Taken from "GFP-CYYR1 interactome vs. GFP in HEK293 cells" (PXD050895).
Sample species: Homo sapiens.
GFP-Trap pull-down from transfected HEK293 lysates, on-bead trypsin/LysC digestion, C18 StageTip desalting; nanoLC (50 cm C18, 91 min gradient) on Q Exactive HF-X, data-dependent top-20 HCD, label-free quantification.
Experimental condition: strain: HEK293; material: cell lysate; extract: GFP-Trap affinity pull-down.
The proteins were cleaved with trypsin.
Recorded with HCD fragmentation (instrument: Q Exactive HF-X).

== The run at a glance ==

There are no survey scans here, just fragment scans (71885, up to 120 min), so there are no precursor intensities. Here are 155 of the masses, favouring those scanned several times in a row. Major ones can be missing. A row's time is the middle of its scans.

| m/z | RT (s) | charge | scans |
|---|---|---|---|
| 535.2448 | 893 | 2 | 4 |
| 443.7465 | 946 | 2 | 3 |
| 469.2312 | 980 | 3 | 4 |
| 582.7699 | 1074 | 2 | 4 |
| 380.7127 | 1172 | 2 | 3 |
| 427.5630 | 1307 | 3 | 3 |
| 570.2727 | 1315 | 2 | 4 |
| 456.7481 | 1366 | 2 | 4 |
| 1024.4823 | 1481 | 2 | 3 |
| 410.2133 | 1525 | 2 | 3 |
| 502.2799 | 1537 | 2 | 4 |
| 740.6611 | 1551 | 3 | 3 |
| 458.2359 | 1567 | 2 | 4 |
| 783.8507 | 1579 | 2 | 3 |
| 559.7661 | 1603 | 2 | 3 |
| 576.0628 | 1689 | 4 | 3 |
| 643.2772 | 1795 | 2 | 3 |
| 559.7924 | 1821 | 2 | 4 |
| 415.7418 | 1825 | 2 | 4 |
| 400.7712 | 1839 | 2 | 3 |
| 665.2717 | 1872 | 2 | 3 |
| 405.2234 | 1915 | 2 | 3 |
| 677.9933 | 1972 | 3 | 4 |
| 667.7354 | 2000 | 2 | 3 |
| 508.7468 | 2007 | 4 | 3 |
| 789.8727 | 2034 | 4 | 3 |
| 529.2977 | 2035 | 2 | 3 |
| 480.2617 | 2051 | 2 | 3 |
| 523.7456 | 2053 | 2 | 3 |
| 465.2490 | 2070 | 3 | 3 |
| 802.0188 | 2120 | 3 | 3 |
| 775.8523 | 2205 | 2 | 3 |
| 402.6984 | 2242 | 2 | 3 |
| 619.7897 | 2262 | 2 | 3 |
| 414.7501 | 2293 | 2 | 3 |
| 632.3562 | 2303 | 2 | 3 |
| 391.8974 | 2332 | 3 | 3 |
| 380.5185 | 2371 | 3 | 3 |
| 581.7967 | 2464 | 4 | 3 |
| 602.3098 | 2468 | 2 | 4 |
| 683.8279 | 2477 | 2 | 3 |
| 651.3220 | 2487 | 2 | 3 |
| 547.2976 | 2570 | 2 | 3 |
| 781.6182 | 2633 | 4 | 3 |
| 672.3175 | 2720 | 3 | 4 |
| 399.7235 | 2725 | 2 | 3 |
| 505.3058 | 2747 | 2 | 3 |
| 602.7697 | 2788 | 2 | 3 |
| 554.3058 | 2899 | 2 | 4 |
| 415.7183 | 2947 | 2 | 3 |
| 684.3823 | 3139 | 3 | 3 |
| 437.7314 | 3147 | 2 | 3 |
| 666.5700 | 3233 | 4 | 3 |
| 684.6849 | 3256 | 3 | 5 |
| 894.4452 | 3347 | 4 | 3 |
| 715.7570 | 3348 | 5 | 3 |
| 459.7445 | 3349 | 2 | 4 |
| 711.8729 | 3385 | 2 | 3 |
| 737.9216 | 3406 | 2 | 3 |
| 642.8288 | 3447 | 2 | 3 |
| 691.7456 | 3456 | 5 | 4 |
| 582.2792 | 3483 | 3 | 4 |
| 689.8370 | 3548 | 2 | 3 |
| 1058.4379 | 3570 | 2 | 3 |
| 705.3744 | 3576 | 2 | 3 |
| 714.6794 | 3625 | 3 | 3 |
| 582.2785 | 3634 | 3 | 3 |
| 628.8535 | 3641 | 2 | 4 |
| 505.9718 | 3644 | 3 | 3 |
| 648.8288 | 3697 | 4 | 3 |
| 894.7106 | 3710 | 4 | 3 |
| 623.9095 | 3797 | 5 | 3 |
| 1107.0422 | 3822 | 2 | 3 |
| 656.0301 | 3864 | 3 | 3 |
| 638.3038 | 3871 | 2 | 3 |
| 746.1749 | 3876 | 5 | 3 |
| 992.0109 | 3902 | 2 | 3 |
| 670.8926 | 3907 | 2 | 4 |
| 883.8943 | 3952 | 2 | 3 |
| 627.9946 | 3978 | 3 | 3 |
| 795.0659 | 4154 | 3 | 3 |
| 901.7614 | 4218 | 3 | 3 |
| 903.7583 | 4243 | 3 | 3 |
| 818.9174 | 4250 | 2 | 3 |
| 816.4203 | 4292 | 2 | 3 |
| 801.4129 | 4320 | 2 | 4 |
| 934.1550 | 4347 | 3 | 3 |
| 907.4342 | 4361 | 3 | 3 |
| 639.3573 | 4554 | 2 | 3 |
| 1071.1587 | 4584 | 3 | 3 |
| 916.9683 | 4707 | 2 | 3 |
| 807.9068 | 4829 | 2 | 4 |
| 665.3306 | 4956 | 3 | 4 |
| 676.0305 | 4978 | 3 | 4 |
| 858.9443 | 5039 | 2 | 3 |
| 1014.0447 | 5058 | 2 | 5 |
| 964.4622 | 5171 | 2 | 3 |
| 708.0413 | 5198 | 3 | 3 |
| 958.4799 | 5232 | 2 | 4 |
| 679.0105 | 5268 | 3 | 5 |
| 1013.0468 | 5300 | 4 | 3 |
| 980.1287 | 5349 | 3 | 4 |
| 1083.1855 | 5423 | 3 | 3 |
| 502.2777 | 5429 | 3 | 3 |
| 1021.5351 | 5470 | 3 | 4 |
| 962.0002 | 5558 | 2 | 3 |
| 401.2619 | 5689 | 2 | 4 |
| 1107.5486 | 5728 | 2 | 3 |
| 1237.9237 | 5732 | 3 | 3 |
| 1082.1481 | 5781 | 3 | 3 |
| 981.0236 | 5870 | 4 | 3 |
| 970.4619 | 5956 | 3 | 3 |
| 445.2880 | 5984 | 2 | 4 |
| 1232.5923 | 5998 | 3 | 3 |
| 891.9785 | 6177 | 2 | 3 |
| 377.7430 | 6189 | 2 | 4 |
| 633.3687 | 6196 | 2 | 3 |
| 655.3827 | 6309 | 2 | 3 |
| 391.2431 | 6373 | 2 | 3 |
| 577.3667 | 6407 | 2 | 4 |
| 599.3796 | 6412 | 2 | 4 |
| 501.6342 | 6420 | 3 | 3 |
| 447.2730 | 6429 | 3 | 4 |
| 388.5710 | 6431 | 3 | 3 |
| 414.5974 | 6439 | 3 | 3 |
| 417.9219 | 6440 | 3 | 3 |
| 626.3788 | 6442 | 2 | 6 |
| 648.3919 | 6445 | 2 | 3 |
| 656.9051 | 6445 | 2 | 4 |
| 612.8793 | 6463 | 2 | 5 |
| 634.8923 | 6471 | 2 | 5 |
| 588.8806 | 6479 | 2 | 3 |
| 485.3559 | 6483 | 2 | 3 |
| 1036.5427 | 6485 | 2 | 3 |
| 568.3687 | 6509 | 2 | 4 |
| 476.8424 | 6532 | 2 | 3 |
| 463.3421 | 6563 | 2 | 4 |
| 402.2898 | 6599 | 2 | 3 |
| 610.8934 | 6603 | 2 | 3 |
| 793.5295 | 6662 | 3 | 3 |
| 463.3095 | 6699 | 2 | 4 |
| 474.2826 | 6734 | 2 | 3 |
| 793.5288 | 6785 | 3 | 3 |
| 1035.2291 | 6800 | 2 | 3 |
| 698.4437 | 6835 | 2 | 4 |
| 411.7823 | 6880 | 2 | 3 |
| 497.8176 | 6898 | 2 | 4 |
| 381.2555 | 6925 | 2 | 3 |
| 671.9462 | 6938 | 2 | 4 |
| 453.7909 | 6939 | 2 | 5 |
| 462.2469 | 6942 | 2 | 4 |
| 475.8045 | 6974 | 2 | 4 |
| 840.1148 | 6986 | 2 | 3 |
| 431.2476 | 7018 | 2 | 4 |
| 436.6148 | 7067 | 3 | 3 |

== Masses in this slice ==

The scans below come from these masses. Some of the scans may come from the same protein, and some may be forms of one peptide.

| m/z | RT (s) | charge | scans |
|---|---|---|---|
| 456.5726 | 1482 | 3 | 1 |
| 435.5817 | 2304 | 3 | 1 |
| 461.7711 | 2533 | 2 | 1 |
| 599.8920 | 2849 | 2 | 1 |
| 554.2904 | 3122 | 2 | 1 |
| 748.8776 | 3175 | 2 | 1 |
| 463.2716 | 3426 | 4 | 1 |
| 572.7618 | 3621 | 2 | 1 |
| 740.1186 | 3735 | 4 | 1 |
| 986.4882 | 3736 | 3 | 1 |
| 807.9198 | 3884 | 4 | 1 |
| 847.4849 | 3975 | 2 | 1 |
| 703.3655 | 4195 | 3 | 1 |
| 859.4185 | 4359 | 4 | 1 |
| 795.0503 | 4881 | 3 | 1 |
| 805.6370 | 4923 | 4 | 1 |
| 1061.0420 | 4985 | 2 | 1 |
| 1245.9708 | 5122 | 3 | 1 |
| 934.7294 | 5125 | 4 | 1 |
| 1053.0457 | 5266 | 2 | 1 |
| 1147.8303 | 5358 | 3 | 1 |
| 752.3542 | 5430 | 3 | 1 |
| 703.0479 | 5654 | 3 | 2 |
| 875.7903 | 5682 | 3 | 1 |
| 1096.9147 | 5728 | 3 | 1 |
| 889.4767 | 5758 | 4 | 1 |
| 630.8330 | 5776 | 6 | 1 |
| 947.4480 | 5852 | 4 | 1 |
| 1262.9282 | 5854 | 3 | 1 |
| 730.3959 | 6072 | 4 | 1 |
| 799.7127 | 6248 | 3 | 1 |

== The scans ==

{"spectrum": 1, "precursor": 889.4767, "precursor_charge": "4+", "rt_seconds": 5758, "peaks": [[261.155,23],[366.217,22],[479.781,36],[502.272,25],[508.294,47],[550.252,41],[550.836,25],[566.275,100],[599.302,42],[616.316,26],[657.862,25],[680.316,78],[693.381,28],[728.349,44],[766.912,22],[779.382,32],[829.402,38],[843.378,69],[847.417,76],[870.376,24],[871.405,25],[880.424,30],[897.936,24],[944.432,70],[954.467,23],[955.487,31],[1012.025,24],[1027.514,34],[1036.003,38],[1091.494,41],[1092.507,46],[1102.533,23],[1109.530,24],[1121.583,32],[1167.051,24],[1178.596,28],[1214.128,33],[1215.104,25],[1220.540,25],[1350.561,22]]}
Best hit: HRPIGIGVQGLADAFILMRYPFESAEAQLLNK (strong)
Protein: Ribonucleoside-diphosphate reductase large subunit (RRM1, P23921)
Matched peaks: {"261.155": "y2", "366.217": "b7++", "479.781": "b9++", "508.294": "b10++", "616.316": "y11-H2O++", "657.862": "b13++", "693.381": "b14++", "766.912": "b15++", "955.487": "y16++", "1012.025": "y17++", "1178.596": "y20++", "1214.128": "y21++"}

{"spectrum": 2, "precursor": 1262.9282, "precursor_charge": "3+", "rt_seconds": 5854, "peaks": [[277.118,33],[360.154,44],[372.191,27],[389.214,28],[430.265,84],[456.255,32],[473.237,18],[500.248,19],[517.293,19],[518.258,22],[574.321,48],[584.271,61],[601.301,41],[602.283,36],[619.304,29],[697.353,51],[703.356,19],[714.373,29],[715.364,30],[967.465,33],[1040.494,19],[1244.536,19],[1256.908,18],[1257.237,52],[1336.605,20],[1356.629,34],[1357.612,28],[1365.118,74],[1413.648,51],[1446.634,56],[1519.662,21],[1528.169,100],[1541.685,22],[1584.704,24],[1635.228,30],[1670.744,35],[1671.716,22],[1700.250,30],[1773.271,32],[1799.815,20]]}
Best hit: QIFETIYYGALEASCDLAKEQGPYETYEGSPVSK (strong)
Protein: Ribonucleoside-diphosphate reductase large subunit (RRM1, P23921)
Matched peaks: {"277.118": "internal-FE", "372.191": "b3-NH3", "389.214": "b3", "430.265": "y4", "500.248": "b4-H2O", "517.293": "y5", "518.258": "b4", "574.321": "y6", "601.301": "b5-H2O", "602.283": "b5-NH3", "619.304": "b5", "703.356": "y7", "714.373": "b6-H2O", "715.364": "b6-NH3", "967.465": "y9", "1040.494": "b8-H2O", "1244.536": "y23++", "1256.908": "p-H2O+++", "1257.237": "p-NH3+++", "1336.605": "y25++", "1356.629": "y12", "1365.118": "y26++", "1413.648": "y13", "1446.634": "y27++", "1519.662": "y28-NH3++", "1528.169": "y28++", "1541.685": "y14", "1584.704": "y29++", "1635.228": "y30++", "1670.744": "y15", "1773.271": "y32++"}

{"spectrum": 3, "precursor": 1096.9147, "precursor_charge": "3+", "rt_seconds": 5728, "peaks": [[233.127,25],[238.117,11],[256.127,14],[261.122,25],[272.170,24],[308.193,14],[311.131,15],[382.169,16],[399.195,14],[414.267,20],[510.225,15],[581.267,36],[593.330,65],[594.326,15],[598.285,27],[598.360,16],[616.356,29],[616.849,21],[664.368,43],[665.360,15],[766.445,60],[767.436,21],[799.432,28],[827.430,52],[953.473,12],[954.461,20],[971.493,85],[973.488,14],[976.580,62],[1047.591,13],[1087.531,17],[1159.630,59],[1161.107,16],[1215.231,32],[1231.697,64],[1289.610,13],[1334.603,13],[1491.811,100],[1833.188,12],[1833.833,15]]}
Best hit: QQAAQAPYIPPLGLDAYPYPSAPLPAPSPGLK (strong)
Protein: Uncharacterized protein C15orf39 (C15orf39, Q6ZRI6)
Matched peaks: {"233.127": "internal-PY-CO", "238.117": "internal-PSA-H2O", "256.127": "internal-PSA", "261.122": "internal-PY", "311.131": "b3-NH3", "382.169": "b4-NH3", "399.195": "b4", "414.267": "y4", "510.225": "b5-NH3", "581.267": "b6-NH3", "593.330": "internal-PPLGLD", "598.285": "b6", "598.360": "y6", "616.356": "y13++", "766.445": "y8", "953.473": "b9-H2O", "954.461": "b9-NH3", "971.493": "b9", "976.580": "y10", "1159.630": "y23++", "1231.697": "y13", "1491.811": "y15"}

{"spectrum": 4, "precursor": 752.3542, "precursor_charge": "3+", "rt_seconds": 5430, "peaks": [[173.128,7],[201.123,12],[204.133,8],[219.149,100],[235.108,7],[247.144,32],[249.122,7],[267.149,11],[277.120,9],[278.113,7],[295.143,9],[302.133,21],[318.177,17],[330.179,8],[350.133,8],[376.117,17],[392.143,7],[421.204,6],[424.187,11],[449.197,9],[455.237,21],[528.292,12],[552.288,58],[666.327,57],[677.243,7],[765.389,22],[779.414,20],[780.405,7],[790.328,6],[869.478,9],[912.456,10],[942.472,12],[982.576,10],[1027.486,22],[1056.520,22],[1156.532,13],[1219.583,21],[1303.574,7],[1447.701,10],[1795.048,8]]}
Best hit: VFSDVMEDLYNYINPHNGK (very strong)
Protein: Ribonucleoside-diphosphate reductase large subunit (RRM1, P23921)
Matched peaks: {"204.133": "y2", "219.149": "a2", "235.108": "internal-FS", "247.144": "b2", "278.113": "internal-YN", "302.133": "internal-SDV", "318.177": "y3", "350.133": "internal-FSD", "376.117": "internal-MED", "421.204": "a4", "449.197": "b4", "455.237": "y4", "552.288": "y5", "666.327": "y6", "779.414": "y7", "942.472": "y8", "1056.520": "y9", "1219.583": "y10", "1447.701": "y12"}
Likely interfering peptide: LSFEDFVTMTASR/2 at m/z 752.36, with b2 201.123, y7 765.389, y8 912.456, y9 1027.486, y10 1156.532

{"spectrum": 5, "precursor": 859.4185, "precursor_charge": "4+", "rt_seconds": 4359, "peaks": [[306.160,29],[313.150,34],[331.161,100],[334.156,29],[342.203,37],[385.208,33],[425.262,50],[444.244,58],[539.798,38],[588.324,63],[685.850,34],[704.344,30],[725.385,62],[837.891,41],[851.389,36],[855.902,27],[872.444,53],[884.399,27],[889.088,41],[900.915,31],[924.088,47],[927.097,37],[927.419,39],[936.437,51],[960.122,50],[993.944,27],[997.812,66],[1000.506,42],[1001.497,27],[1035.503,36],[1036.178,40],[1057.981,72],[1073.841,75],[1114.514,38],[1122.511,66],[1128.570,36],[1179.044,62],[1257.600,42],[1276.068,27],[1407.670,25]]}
Best hit: SKDILVDLGHLEGADAGEEDLEQQFHYHLR (very strong)
Protein: Mid1-interacting protein 1 (MID1IP1, Q9NPA3)
Matched peaks: {"313.150": "b3-H2O", "331.161": "b3", "342.203": "internal-DIL", "385.208": "internal-VDLG", "425.262": "y3", "444.244": "b4", "539.798": "b10++", "588.324": "y4", "685.850": "y10++", "725.385": "y5", "872.444": "y6", "900.915": "y14++", "927.097": "y24+++", "927.419": "y15-H2O++", "936.437": "y15++", "960.122": "y25+++", "993.944": "y16++", "997.812": "y26+++", "1000.506": "y7", "1035.503": "y27+++", "1057.981": "y18++", "1073.841": "y28+++", "1122.511": "y19++", "1128.570": "y8", "1179.044": "y20++", "1257.600": "y9", "1276.068": "y22++"}

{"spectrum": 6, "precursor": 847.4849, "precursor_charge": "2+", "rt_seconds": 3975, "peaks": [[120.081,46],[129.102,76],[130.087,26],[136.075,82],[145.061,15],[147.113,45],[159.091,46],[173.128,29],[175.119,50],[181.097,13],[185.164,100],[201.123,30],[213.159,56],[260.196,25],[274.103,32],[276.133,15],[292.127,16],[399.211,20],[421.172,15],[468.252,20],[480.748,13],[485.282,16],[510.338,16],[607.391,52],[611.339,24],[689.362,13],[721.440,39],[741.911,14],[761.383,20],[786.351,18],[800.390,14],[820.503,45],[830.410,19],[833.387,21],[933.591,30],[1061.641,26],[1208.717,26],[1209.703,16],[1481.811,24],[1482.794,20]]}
Best hit: VLSGEFQIVNPHLLK (very strong)
Protein: Ribonucleoside-diphosphate reductase large subunit (RRM1, P23921)
Matched peaks: {"120.081": "immonium F", "129.102": "y1-H2O", "130.087": "y1-NH3", "145.061": "internal-SG", "147.113": "y1", "173.128": "internal-LS-CO", "185.164": "a2", "201.123": "internal-LS", "213.159": "b2", "260.196": "y2", "274.103": "internal-SGE", "276.133": "internal-FQ", "421.172": "internal-SGEF", "510.338": "y4", "607.391": "y5", "721.440": "y6", "761.383": "b7", "820.503": "y7", "933.591": "y8", "1061.641": "y9", "1208.717": "y10", "1481.811": "y13"}

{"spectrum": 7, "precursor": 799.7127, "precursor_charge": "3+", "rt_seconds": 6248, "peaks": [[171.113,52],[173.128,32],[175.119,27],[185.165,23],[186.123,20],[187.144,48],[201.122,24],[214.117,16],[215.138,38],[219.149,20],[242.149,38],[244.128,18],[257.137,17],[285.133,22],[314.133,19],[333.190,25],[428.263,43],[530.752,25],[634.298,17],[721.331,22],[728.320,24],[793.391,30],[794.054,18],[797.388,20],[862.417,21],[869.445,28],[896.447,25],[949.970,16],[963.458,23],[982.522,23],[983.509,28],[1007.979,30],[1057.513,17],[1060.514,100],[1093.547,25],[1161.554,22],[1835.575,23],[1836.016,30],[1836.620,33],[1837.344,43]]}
Best hit: GILQYDM(+15.99)WNVTPTDLWDWK (strong)
Protein: Ribonucleoside-diphosphate reductase large subunit (RRM1, P23921)
Matched peaks: {"171.113": "b2", "314.133": "internal-PTD", "333.190": "y2", "530.752": "y8++", "634.298": "y4", "728.320": "internal-PTDLWD", "862.417": "y6", "963.458": "y7", "1060.514": "y8", "1161.554": "y9"}

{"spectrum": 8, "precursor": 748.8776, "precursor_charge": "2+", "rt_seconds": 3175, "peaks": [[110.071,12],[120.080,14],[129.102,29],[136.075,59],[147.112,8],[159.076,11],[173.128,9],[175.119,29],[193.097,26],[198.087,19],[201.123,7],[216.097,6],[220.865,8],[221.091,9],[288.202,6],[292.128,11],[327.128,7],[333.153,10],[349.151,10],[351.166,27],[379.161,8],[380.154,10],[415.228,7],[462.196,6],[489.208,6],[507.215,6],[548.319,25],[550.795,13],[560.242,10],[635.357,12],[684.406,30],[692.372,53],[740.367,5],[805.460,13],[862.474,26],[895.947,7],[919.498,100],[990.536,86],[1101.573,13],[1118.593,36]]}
Best hit: GTGYQAGGLGSPYLR (very strong)
Protein: Uncharacterized protein C15orf39 (C15orf39, Q6ZRI6)
Matched peaks: {"136.075": "immonium Y", "159.076": "b2", "175.119": "y1", "193.097": "internal-GY-CO", "198.087": "b3-H2O", "216.097": "b3", "221.091": "internal-GY", "288.202": "y2", "292.128": "internal-YQ", "349.151": "internal-GYQ", "351.166": "a4", "379.161": "b4", "489.208": "b5-H2O", "507.215": "b5", "548.319": "y4", "550.795": "y11-H2O++", "560.242": "b6-H2O", "692.372": "y6", "740.367": "p-NH3++", "805.460": "y7", "862.474": "y8", "919.498": "y9", "990.536": "y10", "1101.573": "y11-NH3", "1118.593": "y11"}

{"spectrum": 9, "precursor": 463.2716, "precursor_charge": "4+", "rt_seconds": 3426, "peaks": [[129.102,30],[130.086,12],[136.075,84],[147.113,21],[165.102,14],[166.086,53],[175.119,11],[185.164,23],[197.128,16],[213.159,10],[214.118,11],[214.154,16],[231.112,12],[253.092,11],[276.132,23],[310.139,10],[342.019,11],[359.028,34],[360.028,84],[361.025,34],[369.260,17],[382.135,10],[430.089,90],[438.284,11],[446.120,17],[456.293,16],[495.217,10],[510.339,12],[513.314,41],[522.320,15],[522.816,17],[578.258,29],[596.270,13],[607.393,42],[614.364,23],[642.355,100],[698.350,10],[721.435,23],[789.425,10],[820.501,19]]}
Compared with scan 6, the neutral mass is about 156.10 Da heavier. Recurring here: that scan's y1, y4, y5, y6 and y7. Moved by the same mass: that scan's b2 to 369.260 (b3 here).
Best hit: RVLSGEFQIVNPHLLK (very strong)
Protein: Ribonucleoside-diphosphate reductase large subunit (RRM1, P23921)
Matched peaks: {"129.102": "y1-H2O", "130.086": "y1-NH3", "147.113": "y1", "369.260": "b3", "438.284": "b4-H2O", "456.293": "b4", "510.339": "y4", "513.314": "b5", "522.816": "y9-NH3++", "607.393": "y5", "614.364": "a6", "642.355": "b6", "721.435": "y6", "789.425": "b7", "820.501": "y7"}

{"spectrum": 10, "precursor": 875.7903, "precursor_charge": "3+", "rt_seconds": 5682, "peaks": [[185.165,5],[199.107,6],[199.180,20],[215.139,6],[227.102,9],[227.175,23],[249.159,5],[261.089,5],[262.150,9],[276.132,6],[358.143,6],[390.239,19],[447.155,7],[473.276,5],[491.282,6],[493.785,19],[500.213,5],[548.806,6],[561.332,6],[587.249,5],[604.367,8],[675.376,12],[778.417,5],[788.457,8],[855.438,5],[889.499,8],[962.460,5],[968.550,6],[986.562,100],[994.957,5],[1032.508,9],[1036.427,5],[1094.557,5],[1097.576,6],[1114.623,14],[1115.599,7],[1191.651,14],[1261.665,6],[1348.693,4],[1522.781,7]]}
Best hit: ILYITPEMAASSSFQPTLNSLVSR (very strong)
Protein: ATP-dependent DNA helicase Q5 (RECQL5, O94762)
Matched peaks: {"199.107": "internal-TP", "199.180": "a2", "215.139": "internal-IT", "227.102": "internal-PE", "227.175": "b2", "261.089": "internal-EM", "262.150": "y2", "276.132": "internal-FQ", "358.143": "internal-PEM", "390.239": "b3", "491.282": "internal-LYIT", "493.785": "y9++", "500.213": "internal-PEMAA", "548.806": "y10-H2O++", "561.332": "y5", "587.249": "internal-PEMAAS", "604.367": "b5", "675.376": "y6", "788.457": "y7", "889.499": "y8", "968.550": "y9-H2O", "986.562": "y9", "1097.576": "y10-NH3", "1114.623": "y10", "1261.665": "y11", "1522.781": "y14"}

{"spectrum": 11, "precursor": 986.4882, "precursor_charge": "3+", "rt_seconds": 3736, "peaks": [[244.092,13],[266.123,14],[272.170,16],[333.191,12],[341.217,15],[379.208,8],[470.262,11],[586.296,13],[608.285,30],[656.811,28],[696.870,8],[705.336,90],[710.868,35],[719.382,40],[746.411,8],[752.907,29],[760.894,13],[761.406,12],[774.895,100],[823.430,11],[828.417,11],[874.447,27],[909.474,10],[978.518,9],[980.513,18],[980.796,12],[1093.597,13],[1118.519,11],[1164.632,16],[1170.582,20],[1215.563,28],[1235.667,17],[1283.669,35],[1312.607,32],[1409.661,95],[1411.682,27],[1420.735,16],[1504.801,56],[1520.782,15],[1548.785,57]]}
Best hit: SIRNDIEWGVLHQPPPPAGSEEGSAWK (strong)
Protein: Mid1-interacting protein 1 (MID1IP1, Q9NPA3)
Matched peaks: {"266.123": "internal-HQ", "333.191": "y2", "379.208": "internal-LHQ", "586.296": "b5", "608.285": "y12++", "656.811": "y13++", "705.336": "y14++", "710.868": "b12++", "774.895": "b13++", "823.430": "b14++", "828.417": "b7", "980.796": "p-NH3+++", "1118.519": "y11", "1170.582": "b10", "1215.563": "y12", "1283.669": "b11", "1312.607": "y13", "1409.661": "y14", "1420.735": "b12", "1548.785": "b13"}

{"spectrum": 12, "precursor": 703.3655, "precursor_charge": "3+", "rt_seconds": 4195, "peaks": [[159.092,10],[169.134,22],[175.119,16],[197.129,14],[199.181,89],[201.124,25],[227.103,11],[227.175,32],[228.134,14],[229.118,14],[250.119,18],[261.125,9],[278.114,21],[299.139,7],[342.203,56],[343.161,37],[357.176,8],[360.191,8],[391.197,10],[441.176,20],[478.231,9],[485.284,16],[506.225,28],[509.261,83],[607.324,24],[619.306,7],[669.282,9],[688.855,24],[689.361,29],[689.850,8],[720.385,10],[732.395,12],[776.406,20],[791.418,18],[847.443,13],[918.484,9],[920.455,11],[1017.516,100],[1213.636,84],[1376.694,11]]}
Best hit: IIDINYYPVPEACLSNKR (very strong)
Protein: Ribonucleoside-diphosphate reductase large subunit (RRM1, P23921)
Matched peaks: {"169.134": "internal-PV-CO", "175.119": "y1", "197.129": "internal-PV", "199.181": "a2", "201.124": "internal-LS", "227.103": "internal-PE", "227.175": "b2", "228.134": "internal-IN", "229.118": "internal-ID", "250.119": "internal-NY-CO", "261.125": "internal-YP", "278.114": "internal-NY", "342.203": "b3", "343.161": "internal-DIN", "360.191": "internal-YPV", "391.197": "internal-INY", "441.176": "internal-NYY", "506.225": "internal-DINY", "509.261": "y9++", "607.324": "y11++", "688.855": "y12++", "689.361": "y12++ 13C", "720.385": "y6", "732.395": "b6", "791.418": "y7", "920.455": "y8", "1017.516": "y9", "1213.636": "y11", "1376.694": "y12"}

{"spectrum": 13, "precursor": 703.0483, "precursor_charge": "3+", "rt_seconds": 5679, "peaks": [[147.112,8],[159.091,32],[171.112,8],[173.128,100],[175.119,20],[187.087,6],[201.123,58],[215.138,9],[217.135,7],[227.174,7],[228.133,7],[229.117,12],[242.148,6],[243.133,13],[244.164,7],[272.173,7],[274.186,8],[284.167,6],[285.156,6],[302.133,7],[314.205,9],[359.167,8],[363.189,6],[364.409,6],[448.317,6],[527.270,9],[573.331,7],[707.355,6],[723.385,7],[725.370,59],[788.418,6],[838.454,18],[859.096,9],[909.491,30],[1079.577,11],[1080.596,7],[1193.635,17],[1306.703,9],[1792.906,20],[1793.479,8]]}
Best hit: SLLETAWLNGLALPTWGHK (very strong)
Protein: Uncharacterized protein C15orf39 (C15orf39, Q6ZRI6)
Matched peaks: {"147.112": "y1", "159.091": "immonium W", "171.112": "internal-GL", "173.128": "a2", "201.123": "b2", "215.138": "internal-LE-CO", "227.174": "internal-LL", "228.133": "internal-LN", "242.148": "internal-GLA", "243.133": "internal-LE", "284.167": "y2", "285.156": "internal-LNG", "302.133": "internal-ETA", "314.205": "b3", "359.167": "internal-TAW", "363.189": "y6++", "527.270": "y4", "707.355": "y6-H2O", "725.370": "y6", "838.454": "y7", "909.491": "y8", "1193.635": "y11"}

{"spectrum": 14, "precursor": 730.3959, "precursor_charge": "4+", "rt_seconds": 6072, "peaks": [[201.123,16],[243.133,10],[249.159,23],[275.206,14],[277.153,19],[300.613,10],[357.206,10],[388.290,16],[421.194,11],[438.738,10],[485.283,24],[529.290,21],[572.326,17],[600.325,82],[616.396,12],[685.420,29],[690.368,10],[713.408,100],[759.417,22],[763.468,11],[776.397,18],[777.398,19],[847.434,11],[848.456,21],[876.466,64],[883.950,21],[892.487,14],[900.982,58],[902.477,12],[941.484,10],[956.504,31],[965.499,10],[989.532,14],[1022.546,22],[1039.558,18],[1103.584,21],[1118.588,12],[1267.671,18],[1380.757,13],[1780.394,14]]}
Best hit: RPGAFAIYLEPWHLDIFEFLDLKK (very strong)
Protein: Ribonucleoside-diphosphate reductase large subunit (RRM1, P23921)
Matched peaks: {"243.133": "internal-LE", "249.159": "internal-IY-CO", "275.206": "y2", "277.153": "internal-IY", "357.206": "b7++", "388.290": "y3", "421.194": "internal-PWH", "438.738": "b8++", "529.290": "b5", "572.326": "a6", "600.325": "b6", "616.396": "y5", "713.408": "b7", "759.417": "y12++", "763.468": "y6", "876.466": "b8", "883.950": "b15++", "900.982": "y14++", "956.504": "y15-H2O++", "965.499": "y15++", "1022.546": "y8-NH3", "1039.558": "y8", "1103.584": "y17++", "1118.588": "b10", "1267.671": "y10", "1380.757": "y11"}

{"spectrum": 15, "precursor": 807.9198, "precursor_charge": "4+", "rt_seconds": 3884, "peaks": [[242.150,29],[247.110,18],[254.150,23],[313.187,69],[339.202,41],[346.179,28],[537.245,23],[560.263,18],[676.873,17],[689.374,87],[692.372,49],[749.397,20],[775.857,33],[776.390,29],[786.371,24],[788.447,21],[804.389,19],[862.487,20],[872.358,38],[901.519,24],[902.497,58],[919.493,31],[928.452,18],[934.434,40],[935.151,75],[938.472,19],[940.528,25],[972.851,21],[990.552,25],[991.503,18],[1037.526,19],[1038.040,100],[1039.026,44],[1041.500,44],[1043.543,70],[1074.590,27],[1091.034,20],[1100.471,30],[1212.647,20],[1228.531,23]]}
Best hit: QGSYSPALPLQPLGGHKGTGYQAGGLGSPYLR picked at isotope +1 (strong)
Protein: Uncharacterized protein C15orf39 (C15orf39, Q6ZRI6)
Matched peaks: {"339.202": "internal-PLQ", "692.372": "y6", "776.390": "a8", "786.371": "b8-H2O", "804.389": "b8", "862.487": "y8", "902.497": "y27+++", "919.493": "y9", "938.472": "y19++", "990.552": "y10", "1043.543": "y21++", "1212.647": "y24++"}

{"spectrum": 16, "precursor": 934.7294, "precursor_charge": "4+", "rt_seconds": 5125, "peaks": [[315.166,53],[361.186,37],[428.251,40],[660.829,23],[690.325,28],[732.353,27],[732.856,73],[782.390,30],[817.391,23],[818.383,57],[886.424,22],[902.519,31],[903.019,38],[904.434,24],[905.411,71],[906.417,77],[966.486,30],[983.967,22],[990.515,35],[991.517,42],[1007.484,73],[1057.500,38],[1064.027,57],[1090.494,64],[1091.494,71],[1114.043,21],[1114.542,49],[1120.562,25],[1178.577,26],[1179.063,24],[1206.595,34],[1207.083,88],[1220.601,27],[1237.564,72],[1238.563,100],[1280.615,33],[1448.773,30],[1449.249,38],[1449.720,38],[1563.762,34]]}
Best hit: NSLLIAPMPTASTAQILGNNESIEPYTSNIYTRR (weak)
Protein: Ribonucleoside-diphosphate reductase large subunit (RRM1, P23921), if the peptide is right
Matched peaks: {"315.166": "b3", "428.251": "b4", "1007.484": "y17++", "1064.027": "y18++", "1120.562": "y19++"}

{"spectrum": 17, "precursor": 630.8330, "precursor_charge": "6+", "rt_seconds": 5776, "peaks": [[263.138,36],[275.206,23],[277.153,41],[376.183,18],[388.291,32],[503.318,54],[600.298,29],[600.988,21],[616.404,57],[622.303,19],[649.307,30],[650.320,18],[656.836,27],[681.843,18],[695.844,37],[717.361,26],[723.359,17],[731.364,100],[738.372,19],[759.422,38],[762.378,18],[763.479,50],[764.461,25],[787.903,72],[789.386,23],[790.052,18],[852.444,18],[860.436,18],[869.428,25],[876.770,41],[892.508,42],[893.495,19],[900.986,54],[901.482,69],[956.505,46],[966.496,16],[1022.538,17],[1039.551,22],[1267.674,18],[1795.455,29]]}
Against scan 14, the neutral mass is about 861.40 Da heavier. Recurring here: that scan's y2, y3, y5, y6, y10, y12++ and y14++. Shifted by that mass, divided by the ion's charge: that scan's b7++ to 787.903 (b15++ here), b8++ to 869.428 (b16++ here).
Best hit: YVDQGGNKRPGAFAIYLEPWHLDIFEFLDLKK (very strong)
Protein: Ribonucleoside-diphosphate reductase large subunit (RRM1, P23921)
Matched peaks: {"263.138": "b2", "275.206": "y2", "277.153": "internal-IY", "376.183": "internal-DIF", "388.291": "y3", "503.318": "y4", "600.988": "y14+++", "616.404": "y5", "622.303": "b12++", "649.307": "internal-PWHLD", "695.844": "b13++", "731.364": "b14++", "759.422": "y12++", "763.479": "y6", "787.903": "b15++", "860.436": "b16-H2O++", "869.428": "b16++", "876.770": "b23+++", "892.508": "y7", "900.986": "y14++", "901.482": "y14++ 13C", "956.505": "y15-H2O++", "1022.538": "y8-NH3", "1267.674": "y10"}

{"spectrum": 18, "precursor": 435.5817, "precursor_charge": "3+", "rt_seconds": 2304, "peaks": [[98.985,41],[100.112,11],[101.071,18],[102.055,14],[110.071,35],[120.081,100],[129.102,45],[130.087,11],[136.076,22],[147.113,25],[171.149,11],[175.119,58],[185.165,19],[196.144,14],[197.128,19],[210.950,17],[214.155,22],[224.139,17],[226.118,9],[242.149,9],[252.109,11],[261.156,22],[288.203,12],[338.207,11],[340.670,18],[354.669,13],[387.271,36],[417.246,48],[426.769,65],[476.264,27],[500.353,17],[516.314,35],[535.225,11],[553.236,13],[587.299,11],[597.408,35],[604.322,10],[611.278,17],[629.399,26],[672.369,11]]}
Best hit: LSEHSGPPIVIR (very strong)
Protein: Uncharacterized protein C15orf39 (C15orf39, Q6ZRI6)
Matched peaks: {"102.055": "immonium E", "110.071": "immonium H", "175.119": "y1", "288.203": "y2", "354.669": "b7++", "387.271": "y3", "500.353": "y4", "597.408": "y5", "611.278": "b6"}

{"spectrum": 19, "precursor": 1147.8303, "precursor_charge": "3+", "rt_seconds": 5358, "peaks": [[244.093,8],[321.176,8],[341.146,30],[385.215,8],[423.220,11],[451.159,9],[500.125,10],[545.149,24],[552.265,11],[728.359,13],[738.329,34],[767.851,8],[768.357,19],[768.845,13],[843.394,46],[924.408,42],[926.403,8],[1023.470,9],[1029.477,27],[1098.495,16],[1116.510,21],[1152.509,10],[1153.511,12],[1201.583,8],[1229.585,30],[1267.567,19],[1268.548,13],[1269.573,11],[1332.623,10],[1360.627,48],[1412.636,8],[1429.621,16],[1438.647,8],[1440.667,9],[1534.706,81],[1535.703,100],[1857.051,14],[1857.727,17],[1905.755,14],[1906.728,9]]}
Best hit: RVETNQDWSLMCPNECPGLDEVWGEEFEK picked at isotope +1 (weak); or RVETNQDWSLMCPN(+0.98)ECPGLDEVWGEEFEK (very weak)
Protein: Ribonucleoside-diphosphate reductase large subunit (RRM1, P23921)
Matched peaks (best match): {"244.093": "internal-QD", "341.146": "internal-PNE", "385.215": "b3", "423.220": "y3", "552.265": "y4", "728.359": "b6", "738.329": "y6", "767.851": "y13++", "768.357": "y13++ 13C", "843.394": "b7", "924.408": "y7", "1023.470": "y8", "1029.477": "b8", "1098.495": "b9-H2O", "1116.510": "b9", "1152.509": "y9", "1153.511": "y9 13C", "1229.585": "b10", "1267.567": "y10", "1360.627": "b11", "1534.706": "y13", "1535.703": "y13 13C"}

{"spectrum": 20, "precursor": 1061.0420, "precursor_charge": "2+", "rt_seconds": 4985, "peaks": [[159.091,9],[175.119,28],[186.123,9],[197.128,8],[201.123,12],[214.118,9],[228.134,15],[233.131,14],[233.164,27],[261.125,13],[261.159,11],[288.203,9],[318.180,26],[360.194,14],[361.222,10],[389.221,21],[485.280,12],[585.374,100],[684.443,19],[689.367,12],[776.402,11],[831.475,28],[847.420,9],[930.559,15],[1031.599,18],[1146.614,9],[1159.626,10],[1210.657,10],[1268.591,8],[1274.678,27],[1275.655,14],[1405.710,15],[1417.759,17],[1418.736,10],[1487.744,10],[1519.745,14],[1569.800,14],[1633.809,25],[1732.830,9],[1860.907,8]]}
Best hit: FIGAVNNMDQTVM(+15.99)VPSLLR (very strong)
Protein: Mid1-interacting protein 1 (MID1IP1, Q9NPA3)
Matched peaks: {"175.119": "y1", "186.123": "internal-VN-CO", "197.128": "internal-VP", "201.123": "internal-TV", "214.118": "internal-VN", "228.134": "internal-GAV", "233.164": "a2", "261.159": "b2", "288.203": "y2", "318.180": "b3", "361.222": "a4", "389.221": "b4", "585.374": "y5", "684.443": "y6", "831.475": "y7", "847.420": "b8", "930.559": "y8", "1031.599": "y9", "1274.678": "y11", "1405.710": "y12", "1519.745": "y13", "1569.800": "y14-CH4SO", "1633.809": "y14", "1860.907": "y17"}

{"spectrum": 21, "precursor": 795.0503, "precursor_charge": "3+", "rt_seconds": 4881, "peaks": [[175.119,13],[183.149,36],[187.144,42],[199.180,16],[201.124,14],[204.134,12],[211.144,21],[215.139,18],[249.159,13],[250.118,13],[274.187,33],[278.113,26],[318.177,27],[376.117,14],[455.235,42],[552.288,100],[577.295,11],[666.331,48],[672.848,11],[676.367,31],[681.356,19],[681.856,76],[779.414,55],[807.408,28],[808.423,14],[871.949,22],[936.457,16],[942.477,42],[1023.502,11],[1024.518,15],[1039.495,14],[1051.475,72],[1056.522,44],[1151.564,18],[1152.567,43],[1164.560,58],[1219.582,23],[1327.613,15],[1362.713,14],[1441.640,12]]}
Against scan 4, this peptide measures about 128.09 Da heavier. The peaks in common include that scan's y3, y4, y5, y6, y7, y8, y9 and y10. Shifted by that mass: scan 4's b4 to 577.295 (b5 here).
Best hit: KVFSDVMEDLYNYINPHNGK (very strong)
Protein: Ribonucleoside-diphosphate reductase large subunit (RRM1, P23921)
Matched peaks: {"204.134": "y2", "211.144": "b2-NH3", "250.118": "internal-YN-CO", "278.113": "internal-YN", "318.177": "y3", "376.117": "internal-MED", "455.235": "y4", "552.288": "y5", "577.295": "b5", "666.331": "y6", "676.367": "b6", "779.414": "y7", "807.408": "b7", "942.477": "y8", "1039.495": "y9-NH3", "1051.475": "b9", "1056.522": "y9", "1164.560": "b10", "1219.582": "y10", "1327.613": "b11"}

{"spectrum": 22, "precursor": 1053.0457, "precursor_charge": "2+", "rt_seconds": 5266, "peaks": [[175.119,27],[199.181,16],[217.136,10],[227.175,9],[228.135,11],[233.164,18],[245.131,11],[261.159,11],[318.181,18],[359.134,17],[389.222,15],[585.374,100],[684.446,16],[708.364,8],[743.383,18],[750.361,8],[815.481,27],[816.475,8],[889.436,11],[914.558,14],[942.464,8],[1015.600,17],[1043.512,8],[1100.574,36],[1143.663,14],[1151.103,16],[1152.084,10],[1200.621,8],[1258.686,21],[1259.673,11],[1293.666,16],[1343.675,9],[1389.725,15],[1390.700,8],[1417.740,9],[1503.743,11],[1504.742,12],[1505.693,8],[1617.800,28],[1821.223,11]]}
Relative to scan 20, this peptide measures about 15.99 Da lighter. The peaks in common include that scan's b2, b3, b4, y1, y5 and y6. Moved by the same mass: that scan's y7 to 815.481, y8 to 914.558, y9 to 1015.600, y11 to 1258.686, y12 to 1389.725.
Best hit: FIGAVNNMDQTVMVPSLLR (very strong)
Protein: Mid1-interacting protein 1 (MID1IP1, Q9NPA3)
Matched peaks: {"175.119": "y1", "199.181": "internal-LL-CO", "227.175": "internal-LL", "228.135": "internal-GAV", "233.164": "a2", "261.159": "b2", "318.181": "b3", "389.222": "b4", "585.374": "y5", "684.446": "y6", "743.383": "y13-H2O++", "815.481": "y7", "914.558": "y8", "1015.600": "y9", "1143.663": "y10", "1258.686": "y11", "1389.725": "y12", "1503.743": "y13", "1504.742": "y13 13C", "1617.800": "b15"}

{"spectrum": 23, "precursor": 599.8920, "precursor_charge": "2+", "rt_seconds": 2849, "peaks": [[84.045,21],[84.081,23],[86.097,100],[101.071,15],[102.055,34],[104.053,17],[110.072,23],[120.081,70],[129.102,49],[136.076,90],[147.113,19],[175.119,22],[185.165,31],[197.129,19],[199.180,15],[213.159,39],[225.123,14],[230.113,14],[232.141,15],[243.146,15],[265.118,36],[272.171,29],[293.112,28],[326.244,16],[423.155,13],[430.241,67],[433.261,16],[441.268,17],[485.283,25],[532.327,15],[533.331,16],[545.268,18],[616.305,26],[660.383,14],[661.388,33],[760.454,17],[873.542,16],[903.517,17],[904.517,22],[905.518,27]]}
Best hit: VLILVVSAEKK (very strong)
Protein: Diphosphomevalonate decarboxylase (MVD, P53602)
Matched peaks: {"84.045": "immonium E-H2O", "84.081": "immonium K-NH3", "86.097": "immonium L/I", "102.055": "immonium E", "129.102": "y1-H2O", "147.113": "y1", "185.165": "a2", "213.159": "b2", "326.244": "b3", "661.388": "y6", "760.454": "y7", "873.542": "y8"}

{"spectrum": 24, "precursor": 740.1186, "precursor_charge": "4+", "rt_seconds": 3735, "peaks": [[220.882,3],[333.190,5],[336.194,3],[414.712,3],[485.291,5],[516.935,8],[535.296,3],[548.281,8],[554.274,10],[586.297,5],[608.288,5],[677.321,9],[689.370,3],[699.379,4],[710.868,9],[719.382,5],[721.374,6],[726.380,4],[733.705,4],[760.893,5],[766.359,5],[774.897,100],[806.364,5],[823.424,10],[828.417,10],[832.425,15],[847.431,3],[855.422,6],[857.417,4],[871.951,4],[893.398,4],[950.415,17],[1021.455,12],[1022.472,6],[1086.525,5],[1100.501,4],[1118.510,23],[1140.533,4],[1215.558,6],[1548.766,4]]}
The same neutral mass as scan 11, at another charge and at about the same time. Shared peaks include that scan's b7, b12++, b13++, b14++, y2, y11, y12 and y12++.
Best hit: SIRNDIEWGVLHQPPPPAGSEEGSAWK (very strong)
Protein: Mid1-interacting protein 1 (MID1IP1, Q9NPA3)
Matched peaks: {"333.190": "y2", "414.712": "b7++", "516.935": "b13+++", "548.281": "y5", "586.297": "b5", "608.288": "y12++", "677.321": "y6", "699.379": "b6", "710.868": "b12++", "774.897": "b13++", "806.364": "y7", "823.424": "b14++", "828.417": "b7", "871.951": "b15++", "893.398": "y8", "950.415": "y9", "1021.455": "y10", "1100.501": "y11-H2O", "1118.510": "y11", "1215.558": "y12"}

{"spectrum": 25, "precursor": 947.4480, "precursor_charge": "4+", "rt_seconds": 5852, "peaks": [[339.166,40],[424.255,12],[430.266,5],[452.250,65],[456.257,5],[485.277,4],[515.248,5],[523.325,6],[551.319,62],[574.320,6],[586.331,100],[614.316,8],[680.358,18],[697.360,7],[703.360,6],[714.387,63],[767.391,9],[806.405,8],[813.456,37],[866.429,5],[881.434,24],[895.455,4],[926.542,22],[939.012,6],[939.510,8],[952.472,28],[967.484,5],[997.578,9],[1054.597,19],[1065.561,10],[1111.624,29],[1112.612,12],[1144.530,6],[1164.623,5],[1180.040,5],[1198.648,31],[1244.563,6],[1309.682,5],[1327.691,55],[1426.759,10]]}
Same neutral mass as scan 2, at another charge and at about the same time. Recurring here: that scan's y4, y6, y7, y9 and y23++.
Best hit: QIFETIYYGALEASCDLAKEQGPYETYEGSPVSK (strong)
Protein: Ribonucleoside-diphosphate reductase large subunit (RRM1, P23921)
Matched peaks: {"430.266": "y4", "574.320": "y6", "703.360": "y7", "714.387": "b6-H2O", "866.429": "y8", "895.455": "b7", "967.484": "y9", "1144.530": "y21++", "1180.040": "y22++", "1244.563": "y23++"}

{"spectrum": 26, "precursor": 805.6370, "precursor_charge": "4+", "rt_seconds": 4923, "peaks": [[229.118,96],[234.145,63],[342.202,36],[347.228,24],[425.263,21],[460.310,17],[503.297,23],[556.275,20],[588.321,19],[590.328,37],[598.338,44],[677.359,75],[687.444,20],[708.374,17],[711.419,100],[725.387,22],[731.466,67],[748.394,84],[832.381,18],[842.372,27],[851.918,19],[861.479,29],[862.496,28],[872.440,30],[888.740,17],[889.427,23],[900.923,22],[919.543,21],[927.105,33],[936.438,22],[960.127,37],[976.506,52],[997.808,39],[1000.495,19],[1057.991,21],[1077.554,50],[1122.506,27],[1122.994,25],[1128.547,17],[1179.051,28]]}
Compared with scan 5, the neutral mass is about 215.13 Da lighter. Recurring here: that scan's y14++, y15++, y18++, y19++, y20++, y24+++, y25+++ and y26+++. Shifted by that mass: that scan's b4 to 229.118 (b2 here).
Best hit: DILVDLGHLEGADAGEEDLEQQFHYHLR (very strong)
Protein: Mid1-interacting protein 1 (MID1IP1, Q9NPA3)
Matched peaks: {"229.118": "b2", "342.202": "b3", "425.263": "y3", "556.275": "y8-NH3++", "588.321": "y4", "725.387": "y5", "872.440": "y6", "888.740": "y23+++", "900.923": "y14++", "927.105": "y24+++", "936.438": "y15++", "960.127": "y25+++", "997.808": "y26+++", "1000.495": "y7", "1057.991": "y18++", "1122.506": "y19++", "1179.051": "y20++"}
Likely interfering peptide: YHALLIPSCPGALTDLASSGSLAR/3 at m/z 805.09, with y5 503.297, y6 590.328, b5 598.338, y7 677.359, b6 711.419, y8 748.394, y9 861.479, y10 976.506, y11 1077.554

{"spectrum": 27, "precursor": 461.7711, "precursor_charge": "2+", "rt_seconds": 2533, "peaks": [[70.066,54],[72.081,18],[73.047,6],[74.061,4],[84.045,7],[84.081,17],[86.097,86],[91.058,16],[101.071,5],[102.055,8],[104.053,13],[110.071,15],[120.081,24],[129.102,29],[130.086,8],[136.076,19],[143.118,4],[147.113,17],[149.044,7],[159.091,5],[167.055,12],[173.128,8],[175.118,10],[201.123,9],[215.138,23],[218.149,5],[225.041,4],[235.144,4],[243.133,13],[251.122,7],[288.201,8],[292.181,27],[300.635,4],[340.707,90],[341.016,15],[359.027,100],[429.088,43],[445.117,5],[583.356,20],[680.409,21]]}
Best hit: LEPPLTPR (strong)
Protein: Uncharacterized protein C15orf39 (C15orf39, Q6ZRI6)
Matched peaks: {"70.066": "immonium P", "74.061": "immonium T", "84.045": "immonium E-H2O", "86.097": "immonium L/I", "102.055": "immonium E", "175.118": "y1", "215.138": "a2", "235.144": "y4-NH3++", "243.133": "b2", "292.181": "y5++", "340.707": "y6++", "583.356": "y5", "680.409": "y6"}

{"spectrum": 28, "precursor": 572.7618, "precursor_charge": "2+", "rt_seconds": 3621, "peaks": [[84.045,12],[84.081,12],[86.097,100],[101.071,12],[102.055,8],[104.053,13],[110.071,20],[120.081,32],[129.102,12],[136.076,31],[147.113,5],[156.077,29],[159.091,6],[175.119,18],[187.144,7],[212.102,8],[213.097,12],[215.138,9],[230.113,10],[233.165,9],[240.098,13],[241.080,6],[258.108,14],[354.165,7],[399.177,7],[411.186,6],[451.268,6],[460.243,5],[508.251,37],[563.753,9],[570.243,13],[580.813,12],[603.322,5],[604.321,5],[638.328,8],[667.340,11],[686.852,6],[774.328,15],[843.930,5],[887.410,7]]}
Best hit: QEIGFGNWGH (very strong)
Protein: Mid1-interacting protein 1 (MID1IP1, Q9NPA3)
Matched peaks: {"84.045": "immonium E-H2O", "86.097": "immonium L/I", "101.071": "a1", "102.055": "immonium E", "110.071": "immonium H", "120.081": "immonium F", "156.077": "y1", "159.091": "immonium W", "213.097": "y2", "230.113": "a2", "240.098": "b2-H2O", "241.080": "b2-NH3", "258.108": "b2", "354.165": "b3-NH3", "399.177": "y3", "411.186": "b4-NH3", "563.753": "p-H2O++", "570.243": "y5", "774.328": "y7", "887.410": "y8"}

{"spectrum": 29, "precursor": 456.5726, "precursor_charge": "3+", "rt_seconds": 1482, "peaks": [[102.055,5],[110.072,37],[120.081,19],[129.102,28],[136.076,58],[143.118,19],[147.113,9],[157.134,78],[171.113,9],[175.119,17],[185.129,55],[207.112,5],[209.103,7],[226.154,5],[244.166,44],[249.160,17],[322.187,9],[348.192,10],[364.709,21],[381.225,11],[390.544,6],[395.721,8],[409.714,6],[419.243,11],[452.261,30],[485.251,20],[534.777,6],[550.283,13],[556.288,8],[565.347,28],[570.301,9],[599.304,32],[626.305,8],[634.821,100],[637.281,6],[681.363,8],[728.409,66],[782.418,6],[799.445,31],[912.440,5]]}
Best hit: VAERPQHMLMR (very strong)
Protein: Ribonucleoside-diphosphate reductase large subunit (RRM1, P23921)
Matched peaks: {"102.055": "immonium E", "110.072": "immonium H", "143.118": "a2", "171.113": "b2", "175.119": "y1", "409.714": "b7++", "419.243": "y3", "534.777": "y8++", "550.283": "y4", "599.304": "y9++", "626.305": "y10-NH3++", "634.821": "y10++", "681.363": "b6", "912.440": "y7"}
Likely interfering peptide: LAYIAHPK/2 at m/z 456.77, with y1 147.113, b2 185.129, y2 244.166, b3 348.192, y3 381.225, y4 452.261, y5 565.347, y6 728.409, y7 799.445

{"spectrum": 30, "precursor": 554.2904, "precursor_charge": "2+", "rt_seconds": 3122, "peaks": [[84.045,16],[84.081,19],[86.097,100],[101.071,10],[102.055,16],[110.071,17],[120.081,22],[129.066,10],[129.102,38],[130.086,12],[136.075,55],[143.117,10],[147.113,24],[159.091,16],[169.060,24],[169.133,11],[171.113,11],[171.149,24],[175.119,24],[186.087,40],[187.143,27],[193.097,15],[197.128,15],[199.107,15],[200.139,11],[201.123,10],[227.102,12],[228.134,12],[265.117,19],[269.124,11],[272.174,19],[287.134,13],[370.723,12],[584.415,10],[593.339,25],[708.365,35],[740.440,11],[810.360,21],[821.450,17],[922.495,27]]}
Best hit: GQTLDGTFLR (very strong)
Protein: Uncharacterized protein C15orf39 (C15orf39, Q6ZRI6)
Matched peaks: {"84.045": "immonium Q-NH3", "86.097": "immonium L/I", "101.071": "immonium Q", "120.081": "immonium F", "169.060": "b2-NH3", "175.119": "y1", "186.087": "b2", "269.124": "b3-H2O", "287.134": "b3", "593.339": "y5", "708.365": "y6", "821.450": "y7", "922.495": "y8"}

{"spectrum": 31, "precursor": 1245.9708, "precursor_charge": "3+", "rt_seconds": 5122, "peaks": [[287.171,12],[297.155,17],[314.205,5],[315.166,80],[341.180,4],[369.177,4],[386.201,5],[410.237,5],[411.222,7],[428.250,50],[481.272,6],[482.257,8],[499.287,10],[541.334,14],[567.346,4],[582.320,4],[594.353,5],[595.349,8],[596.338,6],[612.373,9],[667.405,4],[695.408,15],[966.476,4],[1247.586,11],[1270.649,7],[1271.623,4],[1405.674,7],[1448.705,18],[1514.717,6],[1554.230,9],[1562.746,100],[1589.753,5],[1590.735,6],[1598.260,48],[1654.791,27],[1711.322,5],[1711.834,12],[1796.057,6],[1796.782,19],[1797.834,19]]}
Best hit: NSLLIAPMPTASTAQILGNNESIEPYTSNIYTRR (weak)
Protein: Ribonucleoside-diphosphate reductase large subunit (RRM1, P23921), if the peptide is right
Matched peaks: {"287.171": "a3", "297.155": "b3-H2O", "314.205": "internal-SLL", "315.166": "b3", "410.237": "b4-H2O", "411.222": "b4-NH3", "428.250": "b4", "541.334": "b5", "594.353": "b6-H2O", "595.349": "b6-NH3", "612.373": "b6", "1270.649": "y10", "1448.705": "y26++", "1554.230": "y28-NH3++", "1562.746": "y28++", "1589.753": "y29-NH3++", "1598.260": "y29++", "1711.834": "y14-NH3"}

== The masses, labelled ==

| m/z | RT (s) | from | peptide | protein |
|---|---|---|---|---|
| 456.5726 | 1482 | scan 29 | VAERPQHMLMR | RRM1 |
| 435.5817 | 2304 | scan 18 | LSEHSGPPIVIR | C15orf39 |
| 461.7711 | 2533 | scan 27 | LEPPLTPR | C15orf39 |
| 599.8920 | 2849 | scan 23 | VLILVVSAEKK | MVD |
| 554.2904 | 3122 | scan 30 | GQTLDGTFLR | C15orf39 |
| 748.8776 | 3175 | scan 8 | GTGYQAGGLGSPYLR | C15orf39 |
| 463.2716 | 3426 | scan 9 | RVLSGEFQIVNPHLLK | RRM1 |
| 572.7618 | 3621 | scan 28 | QEIGFGNWGH | MID1IP1 |
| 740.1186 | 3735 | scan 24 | SIRNDIEWGVLHQPPPPAGSEEGSAWK | MID1IP1 |
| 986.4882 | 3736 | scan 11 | SIRNDIEWGVLHQPPPPAGSEEGSAWK | MID1IP1 |
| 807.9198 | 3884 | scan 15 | QGSYSPALPLQPLGGHKGTGYQAGGLGSPYLR picked at isotope +1 | C15orf39 |
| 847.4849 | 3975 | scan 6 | VLSGEFQIVNPHLLK | RRM1 |
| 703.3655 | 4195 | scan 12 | IIDINYYPVPEACLSNKR | RRM1 |
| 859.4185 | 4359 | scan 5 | SKDILVDLGHLEGADAGEEDLEQQFHYHLR | MID1IP1 |
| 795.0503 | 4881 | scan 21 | KVFSDVMEDLYNYINPHNGK | RRM1 |
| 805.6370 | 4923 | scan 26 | DILVDLGHLEGADAGEEDLEQQFHYHLR | MID1IP1 |
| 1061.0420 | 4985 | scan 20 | FIGAVNNMDQTVM(+15.99)VPSLLR | MID1IP1 |
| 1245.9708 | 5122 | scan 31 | NSLLIAPMPTASTAQILGNNESIEPYTSNIYTRR (uncertain) | RRM1, if the peptide is right |
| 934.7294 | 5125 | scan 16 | NSLLIAPMPTASTAQILGNNESIEPYTSNIYTRR (uncertain) | RRM1, if the peptide is right |
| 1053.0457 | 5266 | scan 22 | FIGAVNNMDQTVMVPSLLR | MID1IP1 |
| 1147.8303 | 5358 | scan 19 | RVETNQDWSLMCPNECPGLDEVWGEEFEK picked at isotope +1 (uncertain) | RRM1 |
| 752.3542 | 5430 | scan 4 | VFSDVMEDLYNYINPHNGK | RRM1 |
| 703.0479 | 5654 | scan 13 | SLLETAWLNGLALPTWGHK | C15orf39 |
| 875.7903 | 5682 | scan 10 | ILYITPEMAASSSFQPTLNSLVSR | RECQL5 |
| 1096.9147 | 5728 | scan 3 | QQAAQAPYIPPLGLDAYPYPSAPLPAPSPGLK | C15orf39 |
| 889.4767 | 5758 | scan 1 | HRPIGIGVQGLADAFILMRYPFESAEAQLLNK | RRM1 |
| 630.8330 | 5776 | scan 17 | YVDQGGNKRPGAFAIYLEPWHLDIFEFLDLKK | RRM1 |
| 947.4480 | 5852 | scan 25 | QIFETIYYGALEASCDLAKEQGPYETYEGSPVSK | RRM1 |
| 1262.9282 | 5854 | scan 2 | QIFETIYYGALEASCDLAKEQGPYETYEGSPVSK | RRM1 |
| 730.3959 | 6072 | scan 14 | RPGAFAIYLEPWHLDIFEFLDLKK | RRM1 |
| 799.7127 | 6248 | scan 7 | GILQYDM(+15.99)WNVTPTDLWDWK | RRM1 |

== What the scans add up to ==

- Scans 1, 2, 4, 6, 7, 9, 12, 14, 17, 19, 21, 25 and 29: 12 peptides of Ribonucleoside-diphosphate reductase large subunit (RRM1, P23921). These scans cover residues 92-111, 163-173, 285-316, 341-369, 480-582 and 628-643 of its 792 residues. Scans 16 and 31 may belong here too.
- Scans 3, 8, 13, 15, 18, 27 and 30: 7 peptides of Uncharacterized protein C15orf39 (C15orf39, Q6ZRI6). These scans cover residues 183-192, 295-366, 454-465 and 1008-1026 of its 1047 residues.
- Scans 5, 11, 20, 22, 24, 26 and 28: 5 peptides of Mid1-interacting protein 1 (MID1IP1, Q9NPA3). These scans cover residues 21-39, 96-152 and 174-183 of its 183 residues.